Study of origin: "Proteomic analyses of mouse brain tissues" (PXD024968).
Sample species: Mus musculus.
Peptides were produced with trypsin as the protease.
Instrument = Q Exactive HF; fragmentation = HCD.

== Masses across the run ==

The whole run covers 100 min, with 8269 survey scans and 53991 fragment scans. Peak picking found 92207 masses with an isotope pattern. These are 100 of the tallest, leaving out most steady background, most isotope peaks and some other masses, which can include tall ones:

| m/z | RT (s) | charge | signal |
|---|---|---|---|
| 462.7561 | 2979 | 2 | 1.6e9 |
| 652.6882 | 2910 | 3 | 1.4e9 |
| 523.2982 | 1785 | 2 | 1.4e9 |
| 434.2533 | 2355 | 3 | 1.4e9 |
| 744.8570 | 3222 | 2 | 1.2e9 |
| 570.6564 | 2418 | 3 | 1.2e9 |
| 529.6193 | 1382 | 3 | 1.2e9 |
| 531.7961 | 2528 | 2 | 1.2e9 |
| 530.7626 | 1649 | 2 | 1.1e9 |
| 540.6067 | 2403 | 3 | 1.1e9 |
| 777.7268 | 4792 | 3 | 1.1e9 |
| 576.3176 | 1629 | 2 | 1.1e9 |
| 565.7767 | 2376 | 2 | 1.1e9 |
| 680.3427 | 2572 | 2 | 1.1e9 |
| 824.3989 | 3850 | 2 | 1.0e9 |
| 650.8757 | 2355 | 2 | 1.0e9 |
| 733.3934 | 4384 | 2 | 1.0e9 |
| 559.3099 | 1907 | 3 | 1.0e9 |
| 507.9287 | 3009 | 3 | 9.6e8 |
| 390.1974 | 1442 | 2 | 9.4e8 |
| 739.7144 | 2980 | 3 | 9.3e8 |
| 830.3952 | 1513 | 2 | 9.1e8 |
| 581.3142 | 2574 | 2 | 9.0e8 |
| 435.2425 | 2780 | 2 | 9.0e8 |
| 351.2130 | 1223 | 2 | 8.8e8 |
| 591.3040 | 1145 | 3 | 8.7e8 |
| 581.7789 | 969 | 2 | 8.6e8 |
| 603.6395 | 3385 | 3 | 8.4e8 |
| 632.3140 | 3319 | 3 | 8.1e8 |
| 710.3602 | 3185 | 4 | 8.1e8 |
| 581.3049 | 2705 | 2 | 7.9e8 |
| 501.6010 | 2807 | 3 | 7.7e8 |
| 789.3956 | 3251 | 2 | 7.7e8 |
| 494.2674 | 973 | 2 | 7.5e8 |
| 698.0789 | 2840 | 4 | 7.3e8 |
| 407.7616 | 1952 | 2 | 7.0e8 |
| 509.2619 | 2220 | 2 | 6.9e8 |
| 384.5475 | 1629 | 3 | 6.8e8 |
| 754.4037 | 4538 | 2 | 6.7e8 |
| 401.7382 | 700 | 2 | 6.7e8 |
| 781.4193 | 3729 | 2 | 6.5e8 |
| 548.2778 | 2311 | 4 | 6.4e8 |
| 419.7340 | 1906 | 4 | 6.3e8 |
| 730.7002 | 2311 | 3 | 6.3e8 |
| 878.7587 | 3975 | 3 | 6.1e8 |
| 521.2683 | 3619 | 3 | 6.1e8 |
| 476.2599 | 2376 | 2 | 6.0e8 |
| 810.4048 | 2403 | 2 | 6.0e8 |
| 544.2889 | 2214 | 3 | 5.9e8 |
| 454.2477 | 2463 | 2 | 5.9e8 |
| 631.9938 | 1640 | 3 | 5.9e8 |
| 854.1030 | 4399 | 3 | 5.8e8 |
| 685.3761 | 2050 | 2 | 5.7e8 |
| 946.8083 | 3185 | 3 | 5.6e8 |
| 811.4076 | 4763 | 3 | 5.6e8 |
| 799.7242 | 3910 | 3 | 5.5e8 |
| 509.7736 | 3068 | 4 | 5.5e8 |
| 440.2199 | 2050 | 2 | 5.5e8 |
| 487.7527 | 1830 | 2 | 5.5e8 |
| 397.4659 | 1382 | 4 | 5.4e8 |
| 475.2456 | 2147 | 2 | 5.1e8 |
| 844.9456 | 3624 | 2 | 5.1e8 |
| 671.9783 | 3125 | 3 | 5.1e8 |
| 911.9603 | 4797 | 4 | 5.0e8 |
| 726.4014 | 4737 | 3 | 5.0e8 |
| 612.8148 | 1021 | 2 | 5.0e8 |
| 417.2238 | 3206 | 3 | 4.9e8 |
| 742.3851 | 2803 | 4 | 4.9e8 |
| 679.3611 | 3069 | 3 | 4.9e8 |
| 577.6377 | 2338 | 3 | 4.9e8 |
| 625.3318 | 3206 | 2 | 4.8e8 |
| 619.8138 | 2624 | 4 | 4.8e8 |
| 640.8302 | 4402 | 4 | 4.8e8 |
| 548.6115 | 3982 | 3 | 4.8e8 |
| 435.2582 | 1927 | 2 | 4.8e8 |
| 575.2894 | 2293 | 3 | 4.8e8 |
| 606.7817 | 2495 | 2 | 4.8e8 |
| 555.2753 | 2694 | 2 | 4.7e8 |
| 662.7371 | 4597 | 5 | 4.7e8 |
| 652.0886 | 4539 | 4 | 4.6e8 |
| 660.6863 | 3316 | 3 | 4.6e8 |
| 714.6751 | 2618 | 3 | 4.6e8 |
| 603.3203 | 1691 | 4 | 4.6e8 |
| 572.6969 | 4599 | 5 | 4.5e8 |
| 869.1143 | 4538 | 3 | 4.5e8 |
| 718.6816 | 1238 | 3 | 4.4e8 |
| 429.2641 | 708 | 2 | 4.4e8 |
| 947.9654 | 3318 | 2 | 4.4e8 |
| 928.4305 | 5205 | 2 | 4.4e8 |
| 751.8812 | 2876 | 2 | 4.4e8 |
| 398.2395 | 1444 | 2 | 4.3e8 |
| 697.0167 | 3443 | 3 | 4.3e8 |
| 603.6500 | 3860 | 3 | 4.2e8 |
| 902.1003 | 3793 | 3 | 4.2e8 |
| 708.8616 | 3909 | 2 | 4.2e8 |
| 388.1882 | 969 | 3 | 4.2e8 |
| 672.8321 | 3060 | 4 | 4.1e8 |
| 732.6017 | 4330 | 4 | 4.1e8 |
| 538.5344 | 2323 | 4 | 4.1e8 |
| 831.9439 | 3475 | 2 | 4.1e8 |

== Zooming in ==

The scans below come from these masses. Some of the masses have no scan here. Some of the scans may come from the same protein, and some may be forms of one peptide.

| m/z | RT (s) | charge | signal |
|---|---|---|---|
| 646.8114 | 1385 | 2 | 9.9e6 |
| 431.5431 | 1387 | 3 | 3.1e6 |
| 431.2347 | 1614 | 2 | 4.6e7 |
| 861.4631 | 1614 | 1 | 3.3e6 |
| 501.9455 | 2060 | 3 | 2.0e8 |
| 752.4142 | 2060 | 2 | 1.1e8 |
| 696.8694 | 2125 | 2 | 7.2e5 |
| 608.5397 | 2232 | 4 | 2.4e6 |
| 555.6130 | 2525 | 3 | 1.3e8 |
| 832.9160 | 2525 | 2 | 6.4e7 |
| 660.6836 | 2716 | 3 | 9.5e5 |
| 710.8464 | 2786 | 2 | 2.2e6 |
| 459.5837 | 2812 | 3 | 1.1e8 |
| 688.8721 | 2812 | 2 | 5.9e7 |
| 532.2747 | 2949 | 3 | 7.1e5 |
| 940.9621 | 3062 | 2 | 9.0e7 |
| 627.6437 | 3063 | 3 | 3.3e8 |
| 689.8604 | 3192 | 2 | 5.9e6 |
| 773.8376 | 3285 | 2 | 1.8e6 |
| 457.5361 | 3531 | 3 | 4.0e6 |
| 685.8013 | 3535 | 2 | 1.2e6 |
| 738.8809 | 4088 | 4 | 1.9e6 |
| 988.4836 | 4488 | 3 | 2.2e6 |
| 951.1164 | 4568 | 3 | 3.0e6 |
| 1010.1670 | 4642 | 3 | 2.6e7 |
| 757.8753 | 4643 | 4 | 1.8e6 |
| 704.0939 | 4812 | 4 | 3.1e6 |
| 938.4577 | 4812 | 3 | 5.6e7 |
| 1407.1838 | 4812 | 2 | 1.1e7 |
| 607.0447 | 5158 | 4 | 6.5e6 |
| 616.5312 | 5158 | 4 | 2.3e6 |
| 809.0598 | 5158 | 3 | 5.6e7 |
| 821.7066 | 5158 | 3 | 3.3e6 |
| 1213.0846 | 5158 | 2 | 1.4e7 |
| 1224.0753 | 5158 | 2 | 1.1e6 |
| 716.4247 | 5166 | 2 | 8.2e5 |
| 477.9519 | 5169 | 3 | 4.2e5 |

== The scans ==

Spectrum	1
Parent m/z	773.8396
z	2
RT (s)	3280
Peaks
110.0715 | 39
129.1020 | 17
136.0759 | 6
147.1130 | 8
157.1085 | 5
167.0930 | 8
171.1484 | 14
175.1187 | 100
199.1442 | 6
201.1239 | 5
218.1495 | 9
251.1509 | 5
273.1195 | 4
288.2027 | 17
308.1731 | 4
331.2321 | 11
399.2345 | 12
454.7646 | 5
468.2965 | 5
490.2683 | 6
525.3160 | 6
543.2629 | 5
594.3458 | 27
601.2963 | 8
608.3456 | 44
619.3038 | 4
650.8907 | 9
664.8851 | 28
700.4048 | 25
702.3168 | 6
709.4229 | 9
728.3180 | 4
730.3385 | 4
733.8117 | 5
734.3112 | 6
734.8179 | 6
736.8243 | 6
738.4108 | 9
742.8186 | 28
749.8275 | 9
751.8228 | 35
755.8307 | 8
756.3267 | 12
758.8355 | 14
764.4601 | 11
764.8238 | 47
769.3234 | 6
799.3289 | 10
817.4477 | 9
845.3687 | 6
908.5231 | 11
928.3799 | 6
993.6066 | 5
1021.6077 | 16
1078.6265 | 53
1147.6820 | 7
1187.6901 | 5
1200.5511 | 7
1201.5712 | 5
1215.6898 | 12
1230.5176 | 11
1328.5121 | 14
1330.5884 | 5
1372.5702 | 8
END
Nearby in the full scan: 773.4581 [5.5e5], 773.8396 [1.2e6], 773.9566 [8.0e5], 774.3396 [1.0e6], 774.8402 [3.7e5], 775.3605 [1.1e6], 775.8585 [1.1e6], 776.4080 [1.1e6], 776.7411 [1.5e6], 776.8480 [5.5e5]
Peak labels:
mz,ion
175.1187,y1
764.8238,p-H2O^2+
799.3289,b7
601.2963,y5-H2O
1372.5702,b12
490.2683,y4
845.3687,y7-NH3
928.3799,b8
157.1085,y1-H2O
730.3385,y6-H2O
273.1195,y2-NH3
619.3038,y5
Proposed peptide: IGIFSENEEVTDR plus a calcium ion in place of two protons (+37.947 Da), site not determined, 35%

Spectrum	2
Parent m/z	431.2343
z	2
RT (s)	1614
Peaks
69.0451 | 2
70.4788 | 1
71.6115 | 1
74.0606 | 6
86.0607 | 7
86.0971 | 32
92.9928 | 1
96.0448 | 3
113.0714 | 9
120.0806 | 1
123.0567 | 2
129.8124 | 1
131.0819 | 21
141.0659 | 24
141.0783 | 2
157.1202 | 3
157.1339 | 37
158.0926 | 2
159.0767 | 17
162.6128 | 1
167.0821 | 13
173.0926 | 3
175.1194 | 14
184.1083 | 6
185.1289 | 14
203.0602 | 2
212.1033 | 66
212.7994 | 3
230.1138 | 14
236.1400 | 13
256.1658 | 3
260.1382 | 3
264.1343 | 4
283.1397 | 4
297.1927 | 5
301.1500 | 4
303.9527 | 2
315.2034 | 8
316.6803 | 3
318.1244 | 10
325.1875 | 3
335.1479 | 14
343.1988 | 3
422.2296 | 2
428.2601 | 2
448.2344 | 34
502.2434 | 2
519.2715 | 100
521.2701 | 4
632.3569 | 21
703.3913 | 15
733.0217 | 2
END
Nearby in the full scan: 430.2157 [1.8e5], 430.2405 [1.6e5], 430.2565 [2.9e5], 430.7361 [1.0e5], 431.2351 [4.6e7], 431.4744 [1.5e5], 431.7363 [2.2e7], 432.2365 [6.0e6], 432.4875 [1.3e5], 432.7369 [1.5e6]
Peak labels:
mz,ion
519.2715,y4
212.1033,b3-H2O
157.1339,int AI-CO
448.2344,y3
86.0971,imm(L/I)
141.0659,b2-H2O
632.3569,y5
131.0819,a2
159.0767,b2
703.3913,y6
335.1479,y2
185.1289,int AI
175.1194,y1
230.1138,b3
318.1244,y2-NH3
315.2034,a4
74.0606,imm(T)
343.1988,b4
256.1658,int AIA
325.1875,b4-H2O
260.1382,y4^2+
316.6803,y5^2+
173.0926,int TA
502.2434,y4-NH3
158.0926,y1-NH3
422.2296,p-H2O^2+
Proposed peptide: GTAIAIC(+57.02)R, 99%

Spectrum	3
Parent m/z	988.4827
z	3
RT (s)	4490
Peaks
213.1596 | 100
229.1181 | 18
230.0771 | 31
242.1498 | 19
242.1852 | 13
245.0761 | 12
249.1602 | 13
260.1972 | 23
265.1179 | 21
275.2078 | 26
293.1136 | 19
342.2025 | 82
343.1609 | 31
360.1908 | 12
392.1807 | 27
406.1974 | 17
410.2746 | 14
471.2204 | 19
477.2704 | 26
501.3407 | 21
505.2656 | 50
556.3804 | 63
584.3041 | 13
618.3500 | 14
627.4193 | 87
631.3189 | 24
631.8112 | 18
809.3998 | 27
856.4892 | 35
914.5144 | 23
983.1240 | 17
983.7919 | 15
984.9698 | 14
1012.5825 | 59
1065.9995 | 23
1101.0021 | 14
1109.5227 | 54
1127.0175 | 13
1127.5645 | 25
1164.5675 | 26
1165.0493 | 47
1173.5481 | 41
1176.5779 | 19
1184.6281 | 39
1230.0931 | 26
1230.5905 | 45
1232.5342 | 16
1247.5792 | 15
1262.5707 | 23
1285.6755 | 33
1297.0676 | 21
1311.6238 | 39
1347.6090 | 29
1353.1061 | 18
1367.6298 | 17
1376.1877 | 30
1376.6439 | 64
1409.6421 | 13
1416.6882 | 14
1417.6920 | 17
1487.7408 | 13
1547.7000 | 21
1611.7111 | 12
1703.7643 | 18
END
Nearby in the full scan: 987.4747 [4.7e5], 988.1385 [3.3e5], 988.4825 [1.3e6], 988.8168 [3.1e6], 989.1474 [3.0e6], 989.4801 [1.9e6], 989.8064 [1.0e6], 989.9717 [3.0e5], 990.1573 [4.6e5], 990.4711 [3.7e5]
Peak labels:
mz,ion
213.1596,b2
627.4193,y6
342.2025,b3
556.3804,y5
1012.5825,y10
1109.5227,y21^2+
505.2656,b4
1230.5905,y23^2+ 13C
1173.5481,y22^2+
1184.6281,y12
1311.6238,y24^2+
856.4892,y8
1285.6755,y13
230.0771,int ND
392.1807,int VEY
1230.0931,y23^2+
275.2078,y2
477.2704,a4
1065.9995,y20^2+
265.1179,int E(+21.98)I
242.1498,int LQ
293.1136,int EY
229.1181,int VE
1367.6298,y25-NH3^2+
406.1974,int EYL
410.2746,int PALK
1101.0021,y21-NH3^2+
618.3500,b5
584.3041,y12-NH3^2+
242.1852,int LK
1487.7408,y15
Proposed peptide: IVEYLQSYDEITAMTGDGVNDAPALKK and a sodium ion in place of a proton (+21.982 Da), position not fixed by the fragments, 90%

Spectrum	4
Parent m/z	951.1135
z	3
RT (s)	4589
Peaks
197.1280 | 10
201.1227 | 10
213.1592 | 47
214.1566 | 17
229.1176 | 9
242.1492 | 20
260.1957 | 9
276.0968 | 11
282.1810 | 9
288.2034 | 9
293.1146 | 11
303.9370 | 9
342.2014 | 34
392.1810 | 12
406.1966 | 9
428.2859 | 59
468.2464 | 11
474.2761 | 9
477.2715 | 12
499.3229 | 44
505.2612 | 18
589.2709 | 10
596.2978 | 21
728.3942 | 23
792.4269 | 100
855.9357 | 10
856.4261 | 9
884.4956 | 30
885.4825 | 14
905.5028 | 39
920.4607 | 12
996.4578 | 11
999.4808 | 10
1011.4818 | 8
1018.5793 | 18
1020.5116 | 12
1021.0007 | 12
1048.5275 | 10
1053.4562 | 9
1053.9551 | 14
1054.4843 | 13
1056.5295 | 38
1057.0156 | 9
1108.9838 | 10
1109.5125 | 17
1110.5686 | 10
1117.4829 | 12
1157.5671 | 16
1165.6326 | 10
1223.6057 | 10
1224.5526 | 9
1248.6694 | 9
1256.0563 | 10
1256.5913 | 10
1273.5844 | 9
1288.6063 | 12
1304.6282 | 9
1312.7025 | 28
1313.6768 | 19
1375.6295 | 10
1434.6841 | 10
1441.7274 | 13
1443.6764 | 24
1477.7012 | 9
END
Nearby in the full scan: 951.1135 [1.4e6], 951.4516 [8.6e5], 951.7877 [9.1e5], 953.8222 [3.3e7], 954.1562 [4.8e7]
Relative to scan 3, this peptide measures about 112.11 Da lighter. Recurring here: scan 3's b2, b3 and b4. Moved by the same mass, divided by the ion's charge: scan 3's y21^2+ to 1053.4562 (y20^2+ here), y22^2+ to 1117.4829 (y21^2+ here).
Peak labels:
mz,ion
428.2859,y4
213.1592,b2
499.3229,y5
1056.5295,y11
342.2014,b3
884.4956,y9
728.3942,y7
505.2612,b4
1157.5671,y12
1053.9551,y20^2+ 13C
1117.4829,y21^2+
477.2715,a4
392.1810,int VEY
1375.6295,b11
1108.9838,y21-NH3^2+
406.1966,int EYL
1304.6282,y13
282.1810,int PAL
260.1957,y2
1053.4562,y20^2+
Proposed peptide: IVEYLQSYDEITAM(+15.99)TGDGVNDAPALK + a sodium ion in place of a proton (+21.982 Da) (site open), 90%

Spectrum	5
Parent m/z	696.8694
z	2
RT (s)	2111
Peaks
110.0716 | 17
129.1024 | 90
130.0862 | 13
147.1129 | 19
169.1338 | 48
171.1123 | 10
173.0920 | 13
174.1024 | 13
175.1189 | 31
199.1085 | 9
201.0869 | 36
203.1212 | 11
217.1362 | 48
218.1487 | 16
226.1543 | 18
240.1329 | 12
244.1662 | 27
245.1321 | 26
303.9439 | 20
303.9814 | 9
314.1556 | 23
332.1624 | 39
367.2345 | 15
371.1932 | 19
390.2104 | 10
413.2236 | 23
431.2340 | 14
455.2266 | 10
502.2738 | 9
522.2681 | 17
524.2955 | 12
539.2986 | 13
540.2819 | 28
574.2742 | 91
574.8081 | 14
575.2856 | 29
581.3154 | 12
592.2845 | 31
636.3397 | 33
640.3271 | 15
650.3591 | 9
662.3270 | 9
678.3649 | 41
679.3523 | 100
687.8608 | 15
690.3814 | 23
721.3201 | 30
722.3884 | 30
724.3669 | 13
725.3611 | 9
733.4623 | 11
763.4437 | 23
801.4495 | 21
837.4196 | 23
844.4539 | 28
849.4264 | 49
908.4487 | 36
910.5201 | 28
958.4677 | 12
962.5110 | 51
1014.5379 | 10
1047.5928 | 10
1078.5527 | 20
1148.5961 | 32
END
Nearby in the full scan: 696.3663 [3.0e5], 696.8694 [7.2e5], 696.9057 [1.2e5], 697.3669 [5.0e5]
Peak labels:
mz,ion
574.2742,y5-H2O
962.5110,y8
849.4264,y7
217.1362,a2
332.1624,b3
1148.5961,y10
175.1189,y1
592.2845,y5
721.3201,y6
245.1321,b2
314.1556,b3-H2O
413.2236,b4-H2O
801.4495,b7
522.2681,b9-NH3^2+
640.3271,y11^2+
687.8608,p-H2O^2+
431.2340,b4
574.8081,y10^2+
390.2104,y4
502.2738,b8^2+
Proposed peptide: IMSVIKEW(+15.99)GTGR, 90%

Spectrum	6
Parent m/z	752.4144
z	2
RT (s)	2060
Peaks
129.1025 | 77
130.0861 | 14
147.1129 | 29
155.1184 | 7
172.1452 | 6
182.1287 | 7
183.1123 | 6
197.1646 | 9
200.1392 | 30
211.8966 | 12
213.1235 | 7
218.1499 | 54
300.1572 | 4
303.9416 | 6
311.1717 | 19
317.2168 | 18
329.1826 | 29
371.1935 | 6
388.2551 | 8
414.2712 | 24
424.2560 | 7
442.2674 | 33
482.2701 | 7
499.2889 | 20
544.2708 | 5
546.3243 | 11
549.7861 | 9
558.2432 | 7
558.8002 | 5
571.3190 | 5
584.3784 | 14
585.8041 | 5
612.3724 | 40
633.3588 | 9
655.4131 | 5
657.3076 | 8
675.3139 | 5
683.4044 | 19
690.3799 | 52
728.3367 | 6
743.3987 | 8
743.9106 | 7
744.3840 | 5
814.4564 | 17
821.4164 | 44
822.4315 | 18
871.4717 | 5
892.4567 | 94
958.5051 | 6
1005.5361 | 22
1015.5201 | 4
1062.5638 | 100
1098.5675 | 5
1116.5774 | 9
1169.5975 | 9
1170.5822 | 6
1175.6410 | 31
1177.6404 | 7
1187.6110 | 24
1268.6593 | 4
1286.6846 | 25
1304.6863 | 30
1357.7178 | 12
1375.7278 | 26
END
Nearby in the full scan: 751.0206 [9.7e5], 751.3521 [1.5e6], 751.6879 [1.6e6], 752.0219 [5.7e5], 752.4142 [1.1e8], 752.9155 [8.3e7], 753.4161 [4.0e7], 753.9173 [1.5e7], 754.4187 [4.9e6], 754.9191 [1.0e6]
Peak labels:
mz,ion
1062.5638,y12
892.4567,y10
129.1025,y1-H2O
218.1499,y2
690.3799,y8
821.4164,y9
612.3724,b6
442.2674,b4
1175.6410,y13
200.1392,b2
1304.6863,y14
329.1826,b3
147.1129,y1
1375.7278,y15
1286.6846,b14
414.2712,a4
1187.6110,b13
1005.5361,y11
499.2889,b5
683.4044,b7
311.1717,b3-H2O
317.2168,y3
814.4564,b8
584.3784,a6
130.0861,y1-NH3
1357.7178,b15
546.3243,y6
549.7861,b12-H2O^2+
633.3588,y7
1116.5774,b12
1169.5975,b13-H2O
388.2551,y4
182.1287,b2-H2O
743.9106,p-NH3^2+
424.2560,b4-H2O
371.1935,int AEIG
172.1452,a2
1170.5822,b13-NH3
958.5051,b10
183.1123,b2-NH3
871.4717,b9
1098.5675,b12-H2O
655.4131,a7
300.1572,int EIG
1015.5201,b11
1268.6593,b14-H2O
Proposed peptide: KAEIGIAMGSGTAVAK, 99%

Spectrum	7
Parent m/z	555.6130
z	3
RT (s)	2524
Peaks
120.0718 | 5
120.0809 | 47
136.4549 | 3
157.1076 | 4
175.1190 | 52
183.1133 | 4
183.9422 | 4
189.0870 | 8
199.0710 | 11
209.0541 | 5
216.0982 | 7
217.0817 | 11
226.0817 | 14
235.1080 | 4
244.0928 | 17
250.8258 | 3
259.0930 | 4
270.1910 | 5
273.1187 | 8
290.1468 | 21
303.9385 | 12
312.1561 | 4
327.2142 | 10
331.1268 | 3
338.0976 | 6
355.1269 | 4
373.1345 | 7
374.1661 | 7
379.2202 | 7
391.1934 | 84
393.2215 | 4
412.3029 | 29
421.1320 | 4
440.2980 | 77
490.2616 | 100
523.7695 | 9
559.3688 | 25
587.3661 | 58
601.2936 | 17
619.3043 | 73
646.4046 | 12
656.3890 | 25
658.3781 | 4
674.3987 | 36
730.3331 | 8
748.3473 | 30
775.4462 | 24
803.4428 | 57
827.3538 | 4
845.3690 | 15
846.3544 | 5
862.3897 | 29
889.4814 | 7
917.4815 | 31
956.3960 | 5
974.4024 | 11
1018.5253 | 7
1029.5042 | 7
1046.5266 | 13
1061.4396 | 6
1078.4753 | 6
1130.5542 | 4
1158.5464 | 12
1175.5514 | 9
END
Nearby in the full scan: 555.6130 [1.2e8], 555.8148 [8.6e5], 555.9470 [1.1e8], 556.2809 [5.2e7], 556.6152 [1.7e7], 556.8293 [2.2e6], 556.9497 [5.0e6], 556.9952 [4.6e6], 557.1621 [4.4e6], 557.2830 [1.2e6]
Peak labels:
mz,ion
490.2616,y4
391.1934,y3
440.2980,b4
619.3043,y5
587.3661,b5
803.4428,b7
175.1190,y1
120.0809,imm(F)
674.3987,b6
917.4815,b8
748.3473,y6
862.3897,y7
412.3029,a4
559.3688,a5
656.3890,b6-H2O
775.4462,a7
290.1468,y2
601.2936,y5-H2O
244.0928,int EN
845.3690,y7-NH3
226.0817,int EN-H2O
1046.5266,b9
646.4046,a6
1158.5464,b10-NH3
217.0817,int SE
199.0710,int SE-H2O
974.4024,y8-NH3
327.2142,b3
523.7695,b9^2+
273.1187,y2-NH3
189.0870,int SE-CO
730.3331,y6-H2O
216.0982,int EN-CO
1018.5253,a9
373.1345,int ENE
374.1661,y3-NH3
1029.5042,b9-NH3
1061.4396,y9-NH3
270.1910,b2
355.1269,int ENE-H2O
393.2215,b7-H2O^2+
259.0930,int EE
157.1076,y1-H2O
235.1080,int FS
331.1268,int SEN
Proposed peptide: RIGIFSENEEVTDR, 99%

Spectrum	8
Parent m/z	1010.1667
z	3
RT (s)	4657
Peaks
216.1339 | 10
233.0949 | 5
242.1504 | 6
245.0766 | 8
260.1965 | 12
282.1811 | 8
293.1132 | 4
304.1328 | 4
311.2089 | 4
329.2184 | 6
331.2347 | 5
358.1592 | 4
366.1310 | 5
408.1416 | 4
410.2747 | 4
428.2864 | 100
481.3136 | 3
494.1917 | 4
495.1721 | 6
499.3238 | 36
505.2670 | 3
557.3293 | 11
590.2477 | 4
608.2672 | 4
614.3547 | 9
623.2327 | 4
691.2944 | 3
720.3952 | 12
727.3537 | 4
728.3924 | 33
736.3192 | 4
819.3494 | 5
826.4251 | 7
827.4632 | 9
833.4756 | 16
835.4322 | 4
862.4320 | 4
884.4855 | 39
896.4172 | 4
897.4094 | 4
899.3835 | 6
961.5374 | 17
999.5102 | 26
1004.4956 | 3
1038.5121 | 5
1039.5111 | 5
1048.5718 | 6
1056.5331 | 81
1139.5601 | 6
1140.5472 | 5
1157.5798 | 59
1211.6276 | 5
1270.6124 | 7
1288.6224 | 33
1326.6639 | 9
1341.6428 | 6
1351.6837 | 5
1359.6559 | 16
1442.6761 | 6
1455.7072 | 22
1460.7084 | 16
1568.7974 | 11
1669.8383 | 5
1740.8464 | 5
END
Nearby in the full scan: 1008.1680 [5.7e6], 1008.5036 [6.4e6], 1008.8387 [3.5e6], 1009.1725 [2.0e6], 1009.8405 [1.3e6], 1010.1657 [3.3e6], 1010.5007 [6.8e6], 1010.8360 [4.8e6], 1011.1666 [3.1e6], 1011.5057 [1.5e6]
Compared with scan 4, the neutral mass is about 177.16 Da heavier. Shared peaks include that scan's y2, y5, y7, y9, y11 and y12.
Peak labels:
mz,ion
428.2864,b4
1056.5331,y11
1157.5798,y12
884.4855,y9
499.3238,y5
1288.6224,y13
728.3924,y7
999.5102,y10
1455.7072,b12
961.5374,b8
1460.7084,y15
833.4756,b7
1359.6559,y14
720.3952,b6
260.1965,y2
1568.7974,b13
557.3293,b5
216.1339,b2
827.4632,y8
1326.6639,b11
614.3547,y6
282.1811,int PAL
245.0766,int DE
1270.6124,y13-H2O
826.4251,b14-H2O^2+
495.1721,int SYDE
1048.5718,b9
1442.6761,y15-H2O
329.2184,b3
242.1504,int LQ
1139.5601,y12-H2O
1341.6428,y14-H2O
331.2347,y3
1211.6276,b10
1669.8383,b14
1740.8464,b15
1039.5111,y11-NH3
1140.5472,y12-NH3
1038.5121,y11-H2O
233.0949,int MT
366.1310,int SYD
862.4320,b15-NH3^2+
835.4322,b14^2+
408.1416,int YDE
311.2089,b3-H2O
293.1132,int EY
358.1592,int DEI
410.2747,b4-H2O
494.1917,int QSYD
304.1328,int TAM
505.2670,int IVEY
1004.4956,p-NH3^3+
Proposed peptide: SKIVEYLQSYDEITAMTGDGVNDAPALK, 99%

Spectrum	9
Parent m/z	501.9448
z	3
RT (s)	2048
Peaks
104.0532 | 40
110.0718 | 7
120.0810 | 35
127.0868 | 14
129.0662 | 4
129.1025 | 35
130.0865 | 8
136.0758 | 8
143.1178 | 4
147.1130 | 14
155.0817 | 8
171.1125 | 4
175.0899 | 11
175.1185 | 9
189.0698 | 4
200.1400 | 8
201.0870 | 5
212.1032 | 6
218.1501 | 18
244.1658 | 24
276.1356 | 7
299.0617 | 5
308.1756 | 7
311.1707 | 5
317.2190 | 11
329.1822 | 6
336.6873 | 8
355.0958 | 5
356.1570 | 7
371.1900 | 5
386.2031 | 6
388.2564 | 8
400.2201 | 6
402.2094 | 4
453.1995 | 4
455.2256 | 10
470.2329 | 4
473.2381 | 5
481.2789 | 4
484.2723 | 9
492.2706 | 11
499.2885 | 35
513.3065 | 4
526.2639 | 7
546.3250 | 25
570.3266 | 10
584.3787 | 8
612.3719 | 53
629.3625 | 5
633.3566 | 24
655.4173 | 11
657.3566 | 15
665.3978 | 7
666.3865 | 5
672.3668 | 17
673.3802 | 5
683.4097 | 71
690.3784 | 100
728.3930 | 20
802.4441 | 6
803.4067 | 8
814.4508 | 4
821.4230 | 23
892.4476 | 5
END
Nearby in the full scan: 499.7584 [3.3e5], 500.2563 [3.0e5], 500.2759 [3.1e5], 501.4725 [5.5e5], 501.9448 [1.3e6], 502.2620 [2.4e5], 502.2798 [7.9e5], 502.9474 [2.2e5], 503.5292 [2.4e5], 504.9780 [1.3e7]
Same neutral mass as scan 6, in a different charge state and at about the same time. The peaks in common include scan 6's y1, y2, y3, y4, y6, y7, y8 and y9.
Peak labels:
mz,ion
690.3784,y8
683.4097,b7
612.3719,b6
104.0532,imm(M)
499.2885,b5
129.1025,y1-H2O
546.3250,y6
633.3566,y7
821.4230,y9
218.1501,y2
672.3668,y8-H2O
147.1130,y1
655.4173,a7
317.2190,y3
584.3787,a6
336.6873,y8-H2O^2+
130.0865,y1-NH3
200.1400,b2
388.2564,y4
803.4067,y9-H2O
308.1756,y7-H2O^2+
665.3978,b7-H2O
329.1822,b3
201.0870,int AE
666.3865,b7-NH3
311.1707,b3-H2O
371.1900,int AEIG
814.4508,b8
402.2094,y9-H2O^2+
189.0698,int MG
481.2789,b5-H2O
143.1178,int IG-CO
171.1125,int IG
Proposed peptide: KAEIGIAMGSGTAVAK, 99%

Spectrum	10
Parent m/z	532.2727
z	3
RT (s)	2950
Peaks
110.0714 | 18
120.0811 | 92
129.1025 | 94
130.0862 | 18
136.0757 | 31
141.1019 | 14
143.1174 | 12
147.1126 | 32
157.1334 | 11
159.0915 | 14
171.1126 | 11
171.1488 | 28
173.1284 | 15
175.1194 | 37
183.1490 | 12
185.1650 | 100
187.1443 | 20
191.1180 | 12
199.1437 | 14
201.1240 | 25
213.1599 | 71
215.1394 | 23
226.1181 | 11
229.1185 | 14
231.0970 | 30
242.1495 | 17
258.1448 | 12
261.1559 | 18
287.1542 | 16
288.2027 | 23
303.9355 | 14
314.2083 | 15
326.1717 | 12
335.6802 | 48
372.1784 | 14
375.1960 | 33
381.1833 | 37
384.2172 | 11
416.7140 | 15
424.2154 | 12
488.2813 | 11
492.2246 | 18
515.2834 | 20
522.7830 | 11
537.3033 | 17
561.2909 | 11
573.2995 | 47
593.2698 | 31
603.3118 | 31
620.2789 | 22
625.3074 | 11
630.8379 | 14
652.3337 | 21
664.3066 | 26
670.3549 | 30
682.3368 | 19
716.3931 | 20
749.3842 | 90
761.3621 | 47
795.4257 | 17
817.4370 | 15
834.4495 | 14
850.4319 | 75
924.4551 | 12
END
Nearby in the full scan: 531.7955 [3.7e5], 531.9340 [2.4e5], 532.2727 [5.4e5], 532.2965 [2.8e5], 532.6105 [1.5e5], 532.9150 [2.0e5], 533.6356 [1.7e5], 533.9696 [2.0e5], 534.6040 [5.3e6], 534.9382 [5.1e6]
Peak labels:
mz,ion
335.6802,y6^2+
573.2995,y5
175.1194,y1
670.3549,y6
682.3368,b6
110.0714,imm(H)
795.4257,b7
287.1542,y5^2+
924.4551,b8
625.3074,b5
Proposed peptide: C(+57.02)TLHLGLEPPDSVR selected as M+1, 75% or MKLNISFPATGC(+57.02)QK, 15%
The evidence is split between these peptides.

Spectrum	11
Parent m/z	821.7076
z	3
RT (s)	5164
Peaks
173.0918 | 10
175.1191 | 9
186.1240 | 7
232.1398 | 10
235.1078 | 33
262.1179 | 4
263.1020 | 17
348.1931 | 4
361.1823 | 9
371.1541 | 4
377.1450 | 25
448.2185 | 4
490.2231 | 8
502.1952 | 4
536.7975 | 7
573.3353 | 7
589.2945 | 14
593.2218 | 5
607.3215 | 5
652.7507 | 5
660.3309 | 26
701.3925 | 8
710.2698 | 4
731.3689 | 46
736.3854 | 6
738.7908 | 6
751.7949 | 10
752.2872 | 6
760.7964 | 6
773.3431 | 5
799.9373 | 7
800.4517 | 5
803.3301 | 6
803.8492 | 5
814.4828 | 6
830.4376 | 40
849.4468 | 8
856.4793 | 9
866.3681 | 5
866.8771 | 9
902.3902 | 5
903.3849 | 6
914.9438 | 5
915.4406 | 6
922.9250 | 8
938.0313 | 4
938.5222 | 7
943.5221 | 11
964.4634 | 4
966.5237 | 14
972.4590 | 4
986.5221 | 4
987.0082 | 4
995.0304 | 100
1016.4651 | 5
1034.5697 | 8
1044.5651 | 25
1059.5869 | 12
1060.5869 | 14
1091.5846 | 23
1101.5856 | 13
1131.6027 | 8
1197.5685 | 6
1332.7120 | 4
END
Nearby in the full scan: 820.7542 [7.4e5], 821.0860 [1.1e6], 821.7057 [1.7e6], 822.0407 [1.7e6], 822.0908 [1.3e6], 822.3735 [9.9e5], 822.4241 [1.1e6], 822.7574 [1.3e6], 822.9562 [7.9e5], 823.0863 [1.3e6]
Peak labels:
mz,ion
731.3689,y7
830.4376,y8
660.3309,y6
1044.5651,y10
589.2945,y5
943.5221,y9
232.1398,y2
173.0918,b2
175.1191,y1
361.1823,y3
922.9250,y17^2+
490.2231,y4
1131.6027,y11
773.3431,y14^2+
371.1541,b4-H2O
972.4590,y18^2+
502.1952,b5-H2O
Proposed peptide: TASEMVLADDNFSTIVAAVEEGR plus a potassium ion in place of a proton (+37.956 Da), site not determined, 90%

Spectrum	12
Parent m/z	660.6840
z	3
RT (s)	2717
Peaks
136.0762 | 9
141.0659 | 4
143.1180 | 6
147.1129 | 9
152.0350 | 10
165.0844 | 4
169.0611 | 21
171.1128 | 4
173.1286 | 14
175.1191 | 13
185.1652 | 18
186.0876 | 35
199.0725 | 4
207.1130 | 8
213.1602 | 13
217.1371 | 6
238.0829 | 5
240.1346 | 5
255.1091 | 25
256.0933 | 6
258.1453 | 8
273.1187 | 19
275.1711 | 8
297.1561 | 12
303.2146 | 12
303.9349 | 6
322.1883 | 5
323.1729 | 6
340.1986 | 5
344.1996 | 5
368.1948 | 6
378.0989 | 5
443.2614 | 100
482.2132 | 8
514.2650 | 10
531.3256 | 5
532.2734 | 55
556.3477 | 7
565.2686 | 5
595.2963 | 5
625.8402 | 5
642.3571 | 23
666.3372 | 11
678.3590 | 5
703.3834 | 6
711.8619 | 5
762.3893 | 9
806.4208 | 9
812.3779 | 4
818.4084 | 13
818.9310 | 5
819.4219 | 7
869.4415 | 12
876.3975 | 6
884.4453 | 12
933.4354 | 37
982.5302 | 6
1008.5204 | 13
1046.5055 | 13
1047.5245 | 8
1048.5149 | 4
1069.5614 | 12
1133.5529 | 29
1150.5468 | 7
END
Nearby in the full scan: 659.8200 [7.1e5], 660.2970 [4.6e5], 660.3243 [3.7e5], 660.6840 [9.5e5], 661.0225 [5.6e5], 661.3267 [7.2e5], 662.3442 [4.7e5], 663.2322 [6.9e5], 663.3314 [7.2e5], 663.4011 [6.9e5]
Peak labels:
mz,ion
185.1652,a2
213.1602,b2
175.1191,y1
1008.5204,y9
884.4453,y16^2+
666.3372,y5
762.3893,y14^2+
482.2132,y3
818.9310,y15^2+
344.1996,b3
711.8619,y13^2+
625.8402,y11^2+
595.2963,y4
Proposed peptide: VIMITGDNKGTAIAIC(+47.98)RR, 85%

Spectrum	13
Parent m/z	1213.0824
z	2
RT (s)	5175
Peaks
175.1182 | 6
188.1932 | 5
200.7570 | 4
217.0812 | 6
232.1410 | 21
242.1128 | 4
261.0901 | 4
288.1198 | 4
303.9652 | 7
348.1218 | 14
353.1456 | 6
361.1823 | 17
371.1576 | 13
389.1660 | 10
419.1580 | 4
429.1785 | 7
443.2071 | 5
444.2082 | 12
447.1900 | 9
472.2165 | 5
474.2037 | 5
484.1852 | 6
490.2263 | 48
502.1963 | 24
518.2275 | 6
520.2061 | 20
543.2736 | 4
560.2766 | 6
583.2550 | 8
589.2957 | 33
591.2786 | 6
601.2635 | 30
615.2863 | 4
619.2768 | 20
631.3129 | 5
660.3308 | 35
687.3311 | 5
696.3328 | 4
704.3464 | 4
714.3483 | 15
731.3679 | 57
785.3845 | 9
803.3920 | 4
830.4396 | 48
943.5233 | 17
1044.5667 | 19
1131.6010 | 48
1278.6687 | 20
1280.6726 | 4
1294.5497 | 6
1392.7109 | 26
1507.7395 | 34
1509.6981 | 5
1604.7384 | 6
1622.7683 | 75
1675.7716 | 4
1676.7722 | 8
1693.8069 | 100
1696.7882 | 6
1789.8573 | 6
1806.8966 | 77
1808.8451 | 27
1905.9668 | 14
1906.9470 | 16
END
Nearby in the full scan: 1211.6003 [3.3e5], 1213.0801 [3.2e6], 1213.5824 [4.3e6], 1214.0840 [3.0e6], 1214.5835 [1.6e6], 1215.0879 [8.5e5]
Compared with scan 11, the neutral mass is about 37.95 Da lighter. The peaks in common include that scan's y4, y5, y6, y7, y8, y9, y10 and y11.
Peak labels:
mz,ion
1693.8069,y16
1806.8966,y17
1622.7683,y15
731.3679,y7
1131.6010,y11
490.2263,y4
830.4396,y8
660.3308,y6
1507.7395,y14
589.2957,y5
601.2635,b6-H2O
1392.7109,y13
502.1963,b5-H2O
232.1410,y2
520.2061,b5
619.2768,b6
1278.6687,y12
1044.5667,y10
943.5233,y9
361.1823,y3
714.3483,b7-H2O
348.1218,int SEM
1905.9668,y18
371.1576,b4-H2O
389.1660,b4
785.3845,b8-H2O
447.1900,int SEMV
1676.7722,b16-H2O
1294.5497,b12
591.2786,a6
217.0812,int SE
1789.8573,y17-NH3
175.1182,y1
1604.7384,y15-H2O
472.2165,y4-H2O
1675.7716,y16-H2O
803.3920,b8
242.1128,b3-H2O
261.0901,int EM
419.1580,int ASEM
288.1198,int ASE
Proposed peptide: TASEMVLADDNFSTIVAAVEEGR, 99%

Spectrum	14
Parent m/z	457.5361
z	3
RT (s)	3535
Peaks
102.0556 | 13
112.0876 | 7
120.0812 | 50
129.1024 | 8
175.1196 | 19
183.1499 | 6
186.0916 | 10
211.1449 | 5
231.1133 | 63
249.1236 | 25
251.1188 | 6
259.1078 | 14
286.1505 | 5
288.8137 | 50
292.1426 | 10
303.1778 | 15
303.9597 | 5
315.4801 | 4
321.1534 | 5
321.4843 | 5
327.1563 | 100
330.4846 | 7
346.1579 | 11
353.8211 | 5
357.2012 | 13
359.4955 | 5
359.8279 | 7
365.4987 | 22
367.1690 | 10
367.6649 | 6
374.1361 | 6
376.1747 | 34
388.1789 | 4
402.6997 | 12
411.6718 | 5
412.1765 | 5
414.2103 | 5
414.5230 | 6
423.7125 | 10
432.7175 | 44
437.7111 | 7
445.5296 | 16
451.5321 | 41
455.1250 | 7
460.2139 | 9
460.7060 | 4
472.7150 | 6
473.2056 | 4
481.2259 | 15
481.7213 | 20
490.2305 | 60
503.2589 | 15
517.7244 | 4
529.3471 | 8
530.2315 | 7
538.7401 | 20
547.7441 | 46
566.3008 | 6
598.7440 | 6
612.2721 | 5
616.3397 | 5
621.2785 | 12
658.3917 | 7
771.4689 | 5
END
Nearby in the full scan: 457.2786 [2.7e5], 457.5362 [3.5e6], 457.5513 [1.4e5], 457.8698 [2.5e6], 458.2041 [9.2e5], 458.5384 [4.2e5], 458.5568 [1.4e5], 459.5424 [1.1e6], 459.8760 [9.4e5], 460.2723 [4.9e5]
Peak labels:
mz,ion
327.1563,y8^3+
490.2305,y8^2+
120.0812,imm(F)
547.7441,y9^2+
451.5321,p-H2O^3+
249.1236,a2
365.4987,y9^3+
538.7401,y9-H2O^2+
481.7213,y8-NH3^2+
175.1196,y1
303.1778,y2
503.2589,y4
481.2259,y8-H2O^2+
259.1078,b2-H2O
357.2012,y6^2+
102.0556,a1
621.2785,y10^2+
112.0876,imm(R-NH3)
374.1361,b3-H2O
183.1499,int LP-CO
414.5230,y10^3+
616.3397,y5
612.2721,y10-H2O^2+
414.2103,y3-H2O
211.1449,int LP
286.1505,y2-NH3
Proposed peptide: EFDDLPLAEQR with a calcium ion in place of two protons (+37.947 Da) (unlocalised), 90%

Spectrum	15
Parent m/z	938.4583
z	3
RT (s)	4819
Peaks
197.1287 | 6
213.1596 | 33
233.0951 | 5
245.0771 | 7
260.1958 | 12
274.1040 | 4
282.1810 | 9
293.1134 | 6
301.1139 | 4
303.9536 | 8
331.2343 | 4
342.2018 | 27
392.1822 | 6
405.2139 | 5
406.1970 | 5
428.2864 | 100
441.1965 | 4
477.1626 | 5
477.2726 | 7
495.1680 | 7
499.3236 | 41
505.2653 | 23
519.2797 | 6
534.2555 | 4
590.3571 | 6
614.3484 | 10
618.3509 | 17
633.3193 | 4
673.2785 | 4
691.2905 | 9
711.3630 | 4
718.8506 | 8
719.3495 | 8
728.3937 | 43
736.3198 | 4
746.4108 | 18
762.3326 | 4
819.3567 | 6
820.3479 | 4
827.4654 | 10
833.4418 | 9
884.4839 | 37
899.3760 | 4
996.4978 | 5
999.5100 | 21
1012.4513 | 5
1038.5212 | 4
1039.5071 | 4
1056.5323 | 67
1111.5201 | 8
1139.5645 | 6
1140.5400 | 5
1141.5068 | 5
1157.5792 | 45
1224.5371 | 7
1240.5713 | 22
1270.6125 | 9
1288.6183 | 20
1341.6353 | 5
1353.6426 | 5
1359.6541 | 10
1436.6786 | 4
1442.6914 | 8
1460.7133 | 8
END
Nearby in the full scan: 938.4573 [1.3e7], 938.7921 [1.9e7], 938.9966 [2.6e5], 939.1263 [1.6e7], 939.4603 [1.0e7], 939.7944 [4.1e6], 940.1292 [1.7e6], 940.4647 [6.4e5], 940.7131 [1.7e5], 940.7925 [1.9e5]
Compared with scan 8, the neutral mass is about 215.13 Da lighter. Shared peaks include scan 8's y8, y9, y10, y11, y12, y13, y14 and y15. Shifted by that mass: scan 8's b4 to 213.1596 (b2 here), b5 to 342.2018 (b3 here), b6 to 505.2653 (b4 here), b7 to 618.3509 (b5 here), b8 to 746.4108 (b6 here).
Peak labels:
mz,ion
428.2864,y4
1056.5323,y11
1157.5792,y12
728.3937,y7
499.3236,y5
884.4839,y9
213.1596,b2
342.2018,b3
505.2653,b4
1240.5713,b10
999.5100,y10
1288.6183,y13
746.4108,b6
618.3509,b5
260.1958,y2
614.3484,y6
1359.6541,y14
827.4654,y8
282.1810,int PAL
1270.6125,y13-H2O
833.4418,b7
1460.7133,y15
1442.6914,y15-H2O
1111.5201,b9
245.0771,int DE
477.2726,a4
495.1680,int SYDE
392.1822,int VEY
293.1134,int EY
1139.5645,y12-H2O
590.3571,a5
1341.6353,y14-H2O
406.1970,int EYL
233.0951,int MT
996.4978,b8
405.2139,int YLQ
274.1040,int TGD
534.2555,int EYLQ
711.3630,y7-NH3
1038.5212,y11-H2O
331.2343,y3
301.1139,int NDA
1039.5071,y11-NH3
Proposed peptide: IVEYLQSYDEITAMTGDGVNDAPALK, 99%

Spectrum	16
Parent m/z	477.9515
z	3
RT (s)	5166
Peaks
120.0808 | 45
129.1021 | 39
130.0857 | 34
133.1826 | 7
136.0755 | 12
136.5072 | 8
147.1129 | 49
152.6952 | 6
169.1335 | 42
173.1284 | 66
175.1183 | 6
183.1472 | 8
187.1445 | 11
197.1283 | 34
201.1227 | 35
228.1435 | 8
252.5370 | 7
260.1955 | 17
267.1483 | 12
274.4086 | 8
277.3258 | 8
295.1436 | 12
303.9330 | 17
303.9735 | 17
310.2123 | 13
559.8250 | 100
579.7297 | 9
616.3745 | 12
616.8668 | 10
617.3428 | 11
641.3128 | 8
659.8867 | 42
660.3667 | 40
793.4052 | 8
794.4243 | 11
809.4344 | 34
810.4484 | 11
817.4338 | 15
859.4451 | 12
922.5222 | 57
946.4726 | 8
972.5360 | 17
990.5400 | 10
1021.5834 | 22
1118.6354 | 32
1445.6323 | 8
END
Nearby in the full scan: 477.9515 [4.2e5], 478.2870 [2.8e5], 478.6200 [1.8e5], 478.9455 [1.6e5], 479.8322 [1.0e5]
Peak labels:
mz,ion
559.8250,y10^2+
173.1284,a2
922.5222,y8
147.1129,y1
169.1335,int PV-CO
659.8867,y12^2+
129.1021,y1-H2O
201.1227,b2
130.0857,y1-NH3
197.1283,int PV
809.4344,y7
1118.6354,y10
1021.5834,y9
260.1955,y2
310.2123,int LPV
616.3745,y11^2+
187.1445,y3^2+
Proposed peptide: ISLPVIGLDELLK plus a sodium ion in place of a proton (+21.982 Da), site not determined, 90%

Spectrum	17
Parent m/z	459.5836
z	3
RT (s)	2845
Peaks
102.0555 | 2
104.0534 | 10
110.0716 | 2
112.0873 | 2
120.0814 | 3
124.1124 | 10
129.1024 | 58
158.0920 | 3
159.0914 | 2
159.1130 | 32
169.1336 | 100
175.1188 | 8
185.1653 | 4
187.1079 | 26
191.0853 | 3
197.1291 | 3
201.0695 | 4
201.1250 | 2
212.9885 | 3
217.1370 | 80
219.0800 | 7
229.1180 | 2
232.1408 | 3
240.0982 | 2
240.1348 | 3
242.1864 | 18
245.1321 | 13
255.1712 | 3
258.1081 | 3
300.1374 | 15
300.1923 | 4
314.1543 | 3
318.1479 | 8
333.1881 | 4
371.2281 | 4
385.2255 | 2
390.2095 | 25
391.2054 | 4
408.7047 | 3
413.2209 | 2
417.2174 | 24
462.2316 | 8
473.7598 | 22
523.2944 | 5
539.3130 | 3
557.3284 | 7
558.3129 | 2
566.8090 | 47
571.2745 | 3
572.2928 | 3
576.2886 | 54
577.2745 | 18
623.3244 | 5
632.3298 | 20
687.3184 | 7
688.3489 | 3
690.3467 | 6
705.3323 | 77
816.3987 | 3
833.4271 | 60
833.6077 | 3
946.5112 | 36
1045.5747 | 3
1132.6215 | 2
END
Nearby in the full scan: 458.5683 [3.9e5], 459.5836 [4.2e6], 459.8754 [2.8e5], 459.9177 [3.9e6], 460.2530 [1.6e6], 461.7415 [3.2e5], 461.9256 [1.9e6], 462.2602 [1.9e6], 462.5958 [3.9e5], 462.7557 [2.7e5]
Against scan 5, the neutral mass is about 16.00 Da lighter. The peaks in common include scan 5's b2, y1 and y4. Moved by the same mass: scan 5's y5 to 576.2886, y6 to 705.3323, y7 to 833.4271, y8 to 946.5112, y10 to 1132.6215.
Peak labels:
mz,ion
217.1370,a2
705.3323,y6
833.4271,y7
576.2886,y5
566.8090,y10^2+
946.5112,y8
159.1130,int SV-CO
187.1079,int SV
390.2095,y4
417.2174,y7^2+
473.7598,y8^2+
632.3298,y11^2+
242.1864,int IK
300.1374,int MSV-H2O
245.1321,b2
104.0534,imm(M)
175.1188,y1
318.1479,int MSV
219.0800,int MS
687.3184,y6-H2O
523.2944,y9^2+
623.3244,y11-H2O^2+
201.0695,int MS-H2O
333.1881,y3
300.1923,int SVI
371.2281,int IKE
314.1543,b3-H2O
1045.5747,y9
191.0853,int MS-CO
232.1408,y2
158.0920,y1-NH3
408.7047,y7-NH3^2+
816.3987,y7-NH3
112.0873,imm(R-NH3)
159.0914,imm(W)
102.0555,imm(E)
413.2209,b4-H2O
1132.6215,y10
Proposed peptide: IMSVIKEWGTGR, 99%

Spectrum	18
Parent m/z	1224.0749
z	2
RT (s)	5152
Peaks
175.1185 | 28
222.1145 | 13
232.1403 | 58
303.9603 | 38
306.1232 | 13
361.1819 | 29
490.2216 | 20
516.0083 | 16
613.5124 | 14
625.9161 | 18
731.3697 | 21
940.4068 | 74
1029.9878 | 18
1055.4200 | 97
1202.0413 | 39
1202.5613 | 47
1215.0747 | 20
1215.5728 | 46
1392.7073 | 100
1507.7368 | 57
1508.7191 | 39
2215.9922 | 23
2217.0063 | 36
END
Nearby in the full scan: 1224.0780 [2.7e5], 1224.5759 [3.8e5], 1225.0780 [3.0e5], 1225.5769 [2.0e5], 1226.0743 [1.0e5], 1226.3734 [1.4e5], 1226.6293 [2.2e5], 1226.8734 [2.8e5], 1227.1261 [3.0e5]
Peak labels:
mz,ion
1392.7073,y13
1055.4200,b10
940.4068,b9
232.1403,y2
1507.7368,y14
1215.5728,p-NH3^2+
2217.0063,b21 13C
361.1819,y3
175.1185,y1
2215.9922,b21
731.3697,y7
490.2216,y4
1215.0747,p-H2O^2+
Proposed peptide: TASEMVLADDNFSTIVAAVEEGR with a sodium ion in place of a proton (+21.982 Da) (unlocalised), 40%

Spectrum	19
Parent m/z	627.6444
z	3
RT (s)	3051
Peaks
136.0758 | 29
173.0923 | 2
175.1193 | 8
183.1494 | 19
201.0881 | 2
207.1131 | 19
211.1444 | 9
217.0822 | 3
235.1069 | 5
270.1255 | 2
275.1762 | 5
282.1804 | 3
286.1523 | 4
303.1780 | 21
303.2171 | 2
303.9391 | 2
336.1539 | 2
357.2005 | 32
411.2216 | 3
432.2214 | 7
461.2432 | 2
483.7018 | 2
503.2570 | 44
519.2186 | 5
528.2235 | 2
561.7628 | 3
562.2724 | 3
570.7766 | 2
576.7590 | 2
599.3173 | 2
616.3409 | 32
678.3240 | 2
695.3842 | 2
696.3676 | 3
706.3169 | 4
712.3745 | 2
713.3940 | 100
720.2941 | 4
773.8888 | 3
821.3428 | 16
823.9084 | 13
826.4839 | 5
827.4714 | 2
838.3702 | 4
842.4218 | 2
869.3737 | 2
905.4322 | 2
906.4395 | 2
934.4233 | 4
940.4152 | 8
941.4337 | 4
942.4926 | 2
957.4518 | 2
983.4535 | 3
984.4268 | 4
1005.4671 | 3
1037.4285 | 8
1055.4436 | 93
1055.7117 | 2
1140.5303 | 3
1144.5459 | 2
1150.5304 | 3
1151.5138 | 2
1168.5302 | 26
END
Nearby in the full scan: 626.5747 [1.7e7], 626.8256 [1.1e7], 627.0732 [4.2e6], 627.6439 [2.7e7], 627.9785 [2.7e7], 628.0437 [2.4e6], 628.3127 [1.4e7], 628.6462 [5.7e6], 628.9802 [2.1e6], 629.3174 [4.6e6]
Compared with scan 14, this peptide measures about 510.32 Da heavier. The peaks in common include that scan's y1, y2, y4, y5 and y6^2+.
Peak labels:
mz,ion
713.3940,y6
1055.4436,b9
503.2570,y4
357.2005,y6^2+
616.3409,y5
136.0758,imm(Y)
1168.5302,b10
303.1780,y2
207.1131,a2
183.1494,int LP-CO
823.9084,y14^2+
211.1444,int LP
175.1193,y1
1037.4285,b9-H2O
940.4152,b8
432.2214,y3
826.4839,y7
235.1069,b2
519.2186,b9-H2O^2+
286.1523,y2-NH3
1140.5303,a10
696.3676,y6-NH3
1150.5304,b10-H2O
282.1804,int PLA
411.2216,int PLAE
695.3842,y6-H2O
905.4322,y15^2+
1151.5138,b10-NH3
599.3173,y5-NH3
528.2235,b9^2+
173.0923,int AE-CO
336.1539,b3
201.0881,int AE
678.3240,b6
Proposed peptide: AYTGREFDDLPLAEQR, 99%

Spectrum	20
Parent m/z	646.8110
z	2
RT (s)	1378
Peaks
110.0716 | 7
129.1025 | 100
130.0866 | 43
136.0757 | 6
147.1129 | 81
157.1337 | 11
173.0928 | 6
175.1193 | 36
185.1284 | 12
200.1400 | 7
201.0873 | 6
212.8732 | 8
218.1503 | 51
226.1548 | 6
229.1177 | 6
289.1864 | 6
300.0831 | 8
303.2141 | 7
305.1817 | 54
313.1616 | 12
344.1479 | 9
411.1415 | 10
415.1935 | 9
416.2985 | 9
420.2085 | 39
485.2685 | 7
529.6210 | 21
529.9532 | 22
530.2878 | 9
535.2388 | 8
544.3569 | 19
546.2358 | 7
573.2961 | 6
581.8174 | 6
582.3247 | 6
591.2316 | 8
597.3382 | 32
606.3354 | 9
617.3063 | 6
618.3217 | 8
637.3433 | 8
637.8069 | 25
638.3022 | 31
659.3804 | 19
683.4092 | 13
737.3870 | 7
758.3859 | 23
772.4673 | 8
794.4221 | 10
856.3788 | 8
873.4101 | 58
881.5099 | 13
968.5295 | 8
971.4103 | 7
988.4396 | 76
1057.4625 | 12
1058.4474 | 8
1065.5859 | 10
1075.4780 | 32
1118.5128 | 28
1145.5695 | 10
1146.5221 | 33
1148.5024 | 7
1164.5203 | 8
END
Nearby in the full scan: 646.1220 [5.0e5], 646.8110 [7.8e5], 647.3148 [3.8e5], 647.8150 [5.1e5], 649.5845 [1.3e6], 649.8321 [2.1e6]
Peak labels:
mz,ion
129.1025,y1-H2O
147.1129,y1
988.4396,b8
873.4101,b7
305.1817,y3
218.1503,y2
130.0866,y1-NH3
420.2085,y4
1075.4780,b9
638.3022,p-NH3^2+
1118.5128,y10-H2O
637.8069,p-H2O^2+
758.3859,b6
1057.4625,b9-H2O
415.1935,b3
344.1479,int LDD
1058.4474,b9-NH3
535.2388,y5
856.3788,b7-NH3
200.1400,y2-H2O
546.2358,b4
971.4103,b8-NH3
229.1177,int LD
Proposed peptide: REEMVLDDSAK, 99%

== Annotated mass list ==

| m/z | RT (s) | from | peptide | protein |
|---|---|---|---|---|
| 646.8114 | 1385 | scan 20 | REEMVLDDSAK | Atp2a1 |
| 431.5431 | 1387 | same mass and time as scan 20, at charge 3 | REEMVLDDSAK | Atp2a1 |
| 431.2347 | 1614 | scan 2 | GTAIAIC(+57.02)R | Atp2a1 |
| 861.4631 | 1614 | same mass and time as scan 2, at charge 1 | GTAIAIC(+57.02)R | Atp2a1 |
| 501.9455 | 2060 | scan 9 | KAEIGIAMGSGTAVAK | Atp2a1 (or a close relative) |
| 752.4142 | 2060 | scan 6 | KAEIGIAMGSGTAVAK | Atp2a1 (or a close relative) |
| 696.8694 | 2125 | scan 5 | IMSVIKEW(+15.99)GTGR | Atp2a1 |
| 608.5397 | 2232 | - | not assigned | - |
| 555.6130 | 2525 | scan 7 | RIGIFSENEEVTDR | Atp2a1 |
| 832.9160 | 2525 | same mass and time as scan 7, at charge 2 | RIGIFSENEEVTDR | Atp2a1 |
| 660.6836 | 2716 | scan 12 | VIMITGDNKGTAIAIC(+47.98)RR | Atp2a1 |
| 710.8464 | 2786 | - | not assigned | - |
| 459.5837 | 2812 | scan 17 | IMSVIKEWGTGR | Atp2a1 |
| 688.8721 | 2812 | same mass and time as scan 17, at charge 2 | IMSVIKEWGTGR | Atp2a1 |
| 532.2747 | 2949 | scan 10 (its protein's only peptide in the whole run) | C(+57.02)TLHLGLEPPDSVR selected as M+1 (uncertain) | Cmya5, if the peptide is right (rests on one peptide) |
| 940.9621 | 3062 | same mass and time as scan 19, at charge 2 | AYTGREFDDLPLAEQR | Atp2a1 |
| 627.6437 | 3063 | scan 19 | AYTGREFDDLPLAEQR | Atp2a1 |
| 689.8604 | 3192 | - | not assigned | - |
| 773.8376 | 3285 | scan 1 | IGIFSENEEVTDR plus a calcium ion in place of two protons (+37.947 Da), site not determined (only a guess) | Atp2a1, if the peptide is right |
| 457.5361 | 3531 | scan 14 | EFDDLPLAEQR + a calcium ion in place of two protons (+37.947 Da) (site open) | Atp2a1 |
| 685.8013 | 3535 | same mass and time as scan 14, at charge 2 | EFDDLPLAEQR, carrying a calcium ion in place of two protons (+37.947 Da) at an undetermined site | Atp2a1 |
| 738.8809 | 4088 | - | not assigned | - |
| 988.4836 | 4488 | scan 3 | IVEYLQSYDEITAMTGDGVNDAPALKK plus a sodium ion in place of a proton (+21.982 Da), site not determined | Atp2a1 |
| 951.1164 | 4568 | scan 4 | IVEYLQSYDEITAM(+15.99)TGDGVNDAPALK plus a sodium ion in place of a proton (+21.982 Da), site not determined | Atp2a1 |
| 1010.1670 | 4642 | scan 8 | SKIVEYLQSYDEITAMTGDGVNDAPALK | Atp2a1 |
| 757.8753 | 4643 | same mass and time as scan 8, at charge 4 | SKIVEYLQSYDEITAMTGDGVNDAPALK | Atp2a1 |
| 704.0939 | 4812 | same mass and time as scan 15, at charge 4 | IVEYLQSYDEITAMTGDGVNDAPALK | Atp2a1 |
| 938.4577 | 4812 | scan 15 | IVEYLQSYDEITAMTGDGVNDAPALK | Atp2a1 |
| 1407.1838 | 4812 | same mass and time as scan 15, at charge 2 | IVEYLQSYDEITAMTGDGVNDAPALK | Atp2a1 |
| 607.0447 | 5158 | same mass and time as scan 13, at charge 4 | TASEMVLADDNFSTIVAAVEEGR | Atp2a1 (or a close relative) |
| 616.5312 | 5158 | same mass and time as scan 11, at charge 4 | TASEMVLADDNFSTIVAAVEEGR plus a potassium ion in place of a proton (+37.956 Da), site not determined | Atp2a1 (or a close relative) |
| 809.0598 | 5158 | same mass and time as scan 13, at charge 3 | TASEMVLADDNFSTIVAAVEEGR | Atp2a1 (or a close relative) |
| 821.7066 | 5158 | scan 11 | TASEMVLADDNFSTIVAAVEEGR + a potassium ion in place of a proton (+37.956 Da) (site open) | Atp2a1 (or a close relative) |
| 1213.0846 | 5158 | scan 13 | TASEMVLADDNFSTIVAAVEEGR | Atp2a1 (or a close relative) |
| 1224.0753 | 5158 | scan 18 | TASEMVLADDNFSTIVAAVEEGR with a sodium ion in place of a proton (+21.982 Da); the site is not settled (only a guess) | Atp2a1 (or a close relative), if the peptide is right |
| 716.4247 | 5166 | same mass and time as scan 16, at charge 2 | ISLPVIGLDELLK with a sodium ion in place of a proton (+21.982 Da); the site is not settled | Atp2a1 |
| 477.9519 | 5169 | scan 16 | ISLPVIGLDELLK + a sodium ion in place of a proton (+21.982 Da) (site open) | Atp2a1 |

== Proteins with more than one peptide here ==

- Scans 2, 3, 4, 5, 6, 7, 8, 9, 11, 12, 13, 14, 15, 16, 17, 19 and 20: 13 peptides of Sarcoplasmic/endoplasmic reticulum calcium ATPase 1 (Atp2a1, Q8R429). These scans cover residues 545-556, 573-583, 621-667, 685-751 and 973-985 of its 994 residues. 2 of the peptides could also come from a close relative. Scans 1 and 18 may belong here too.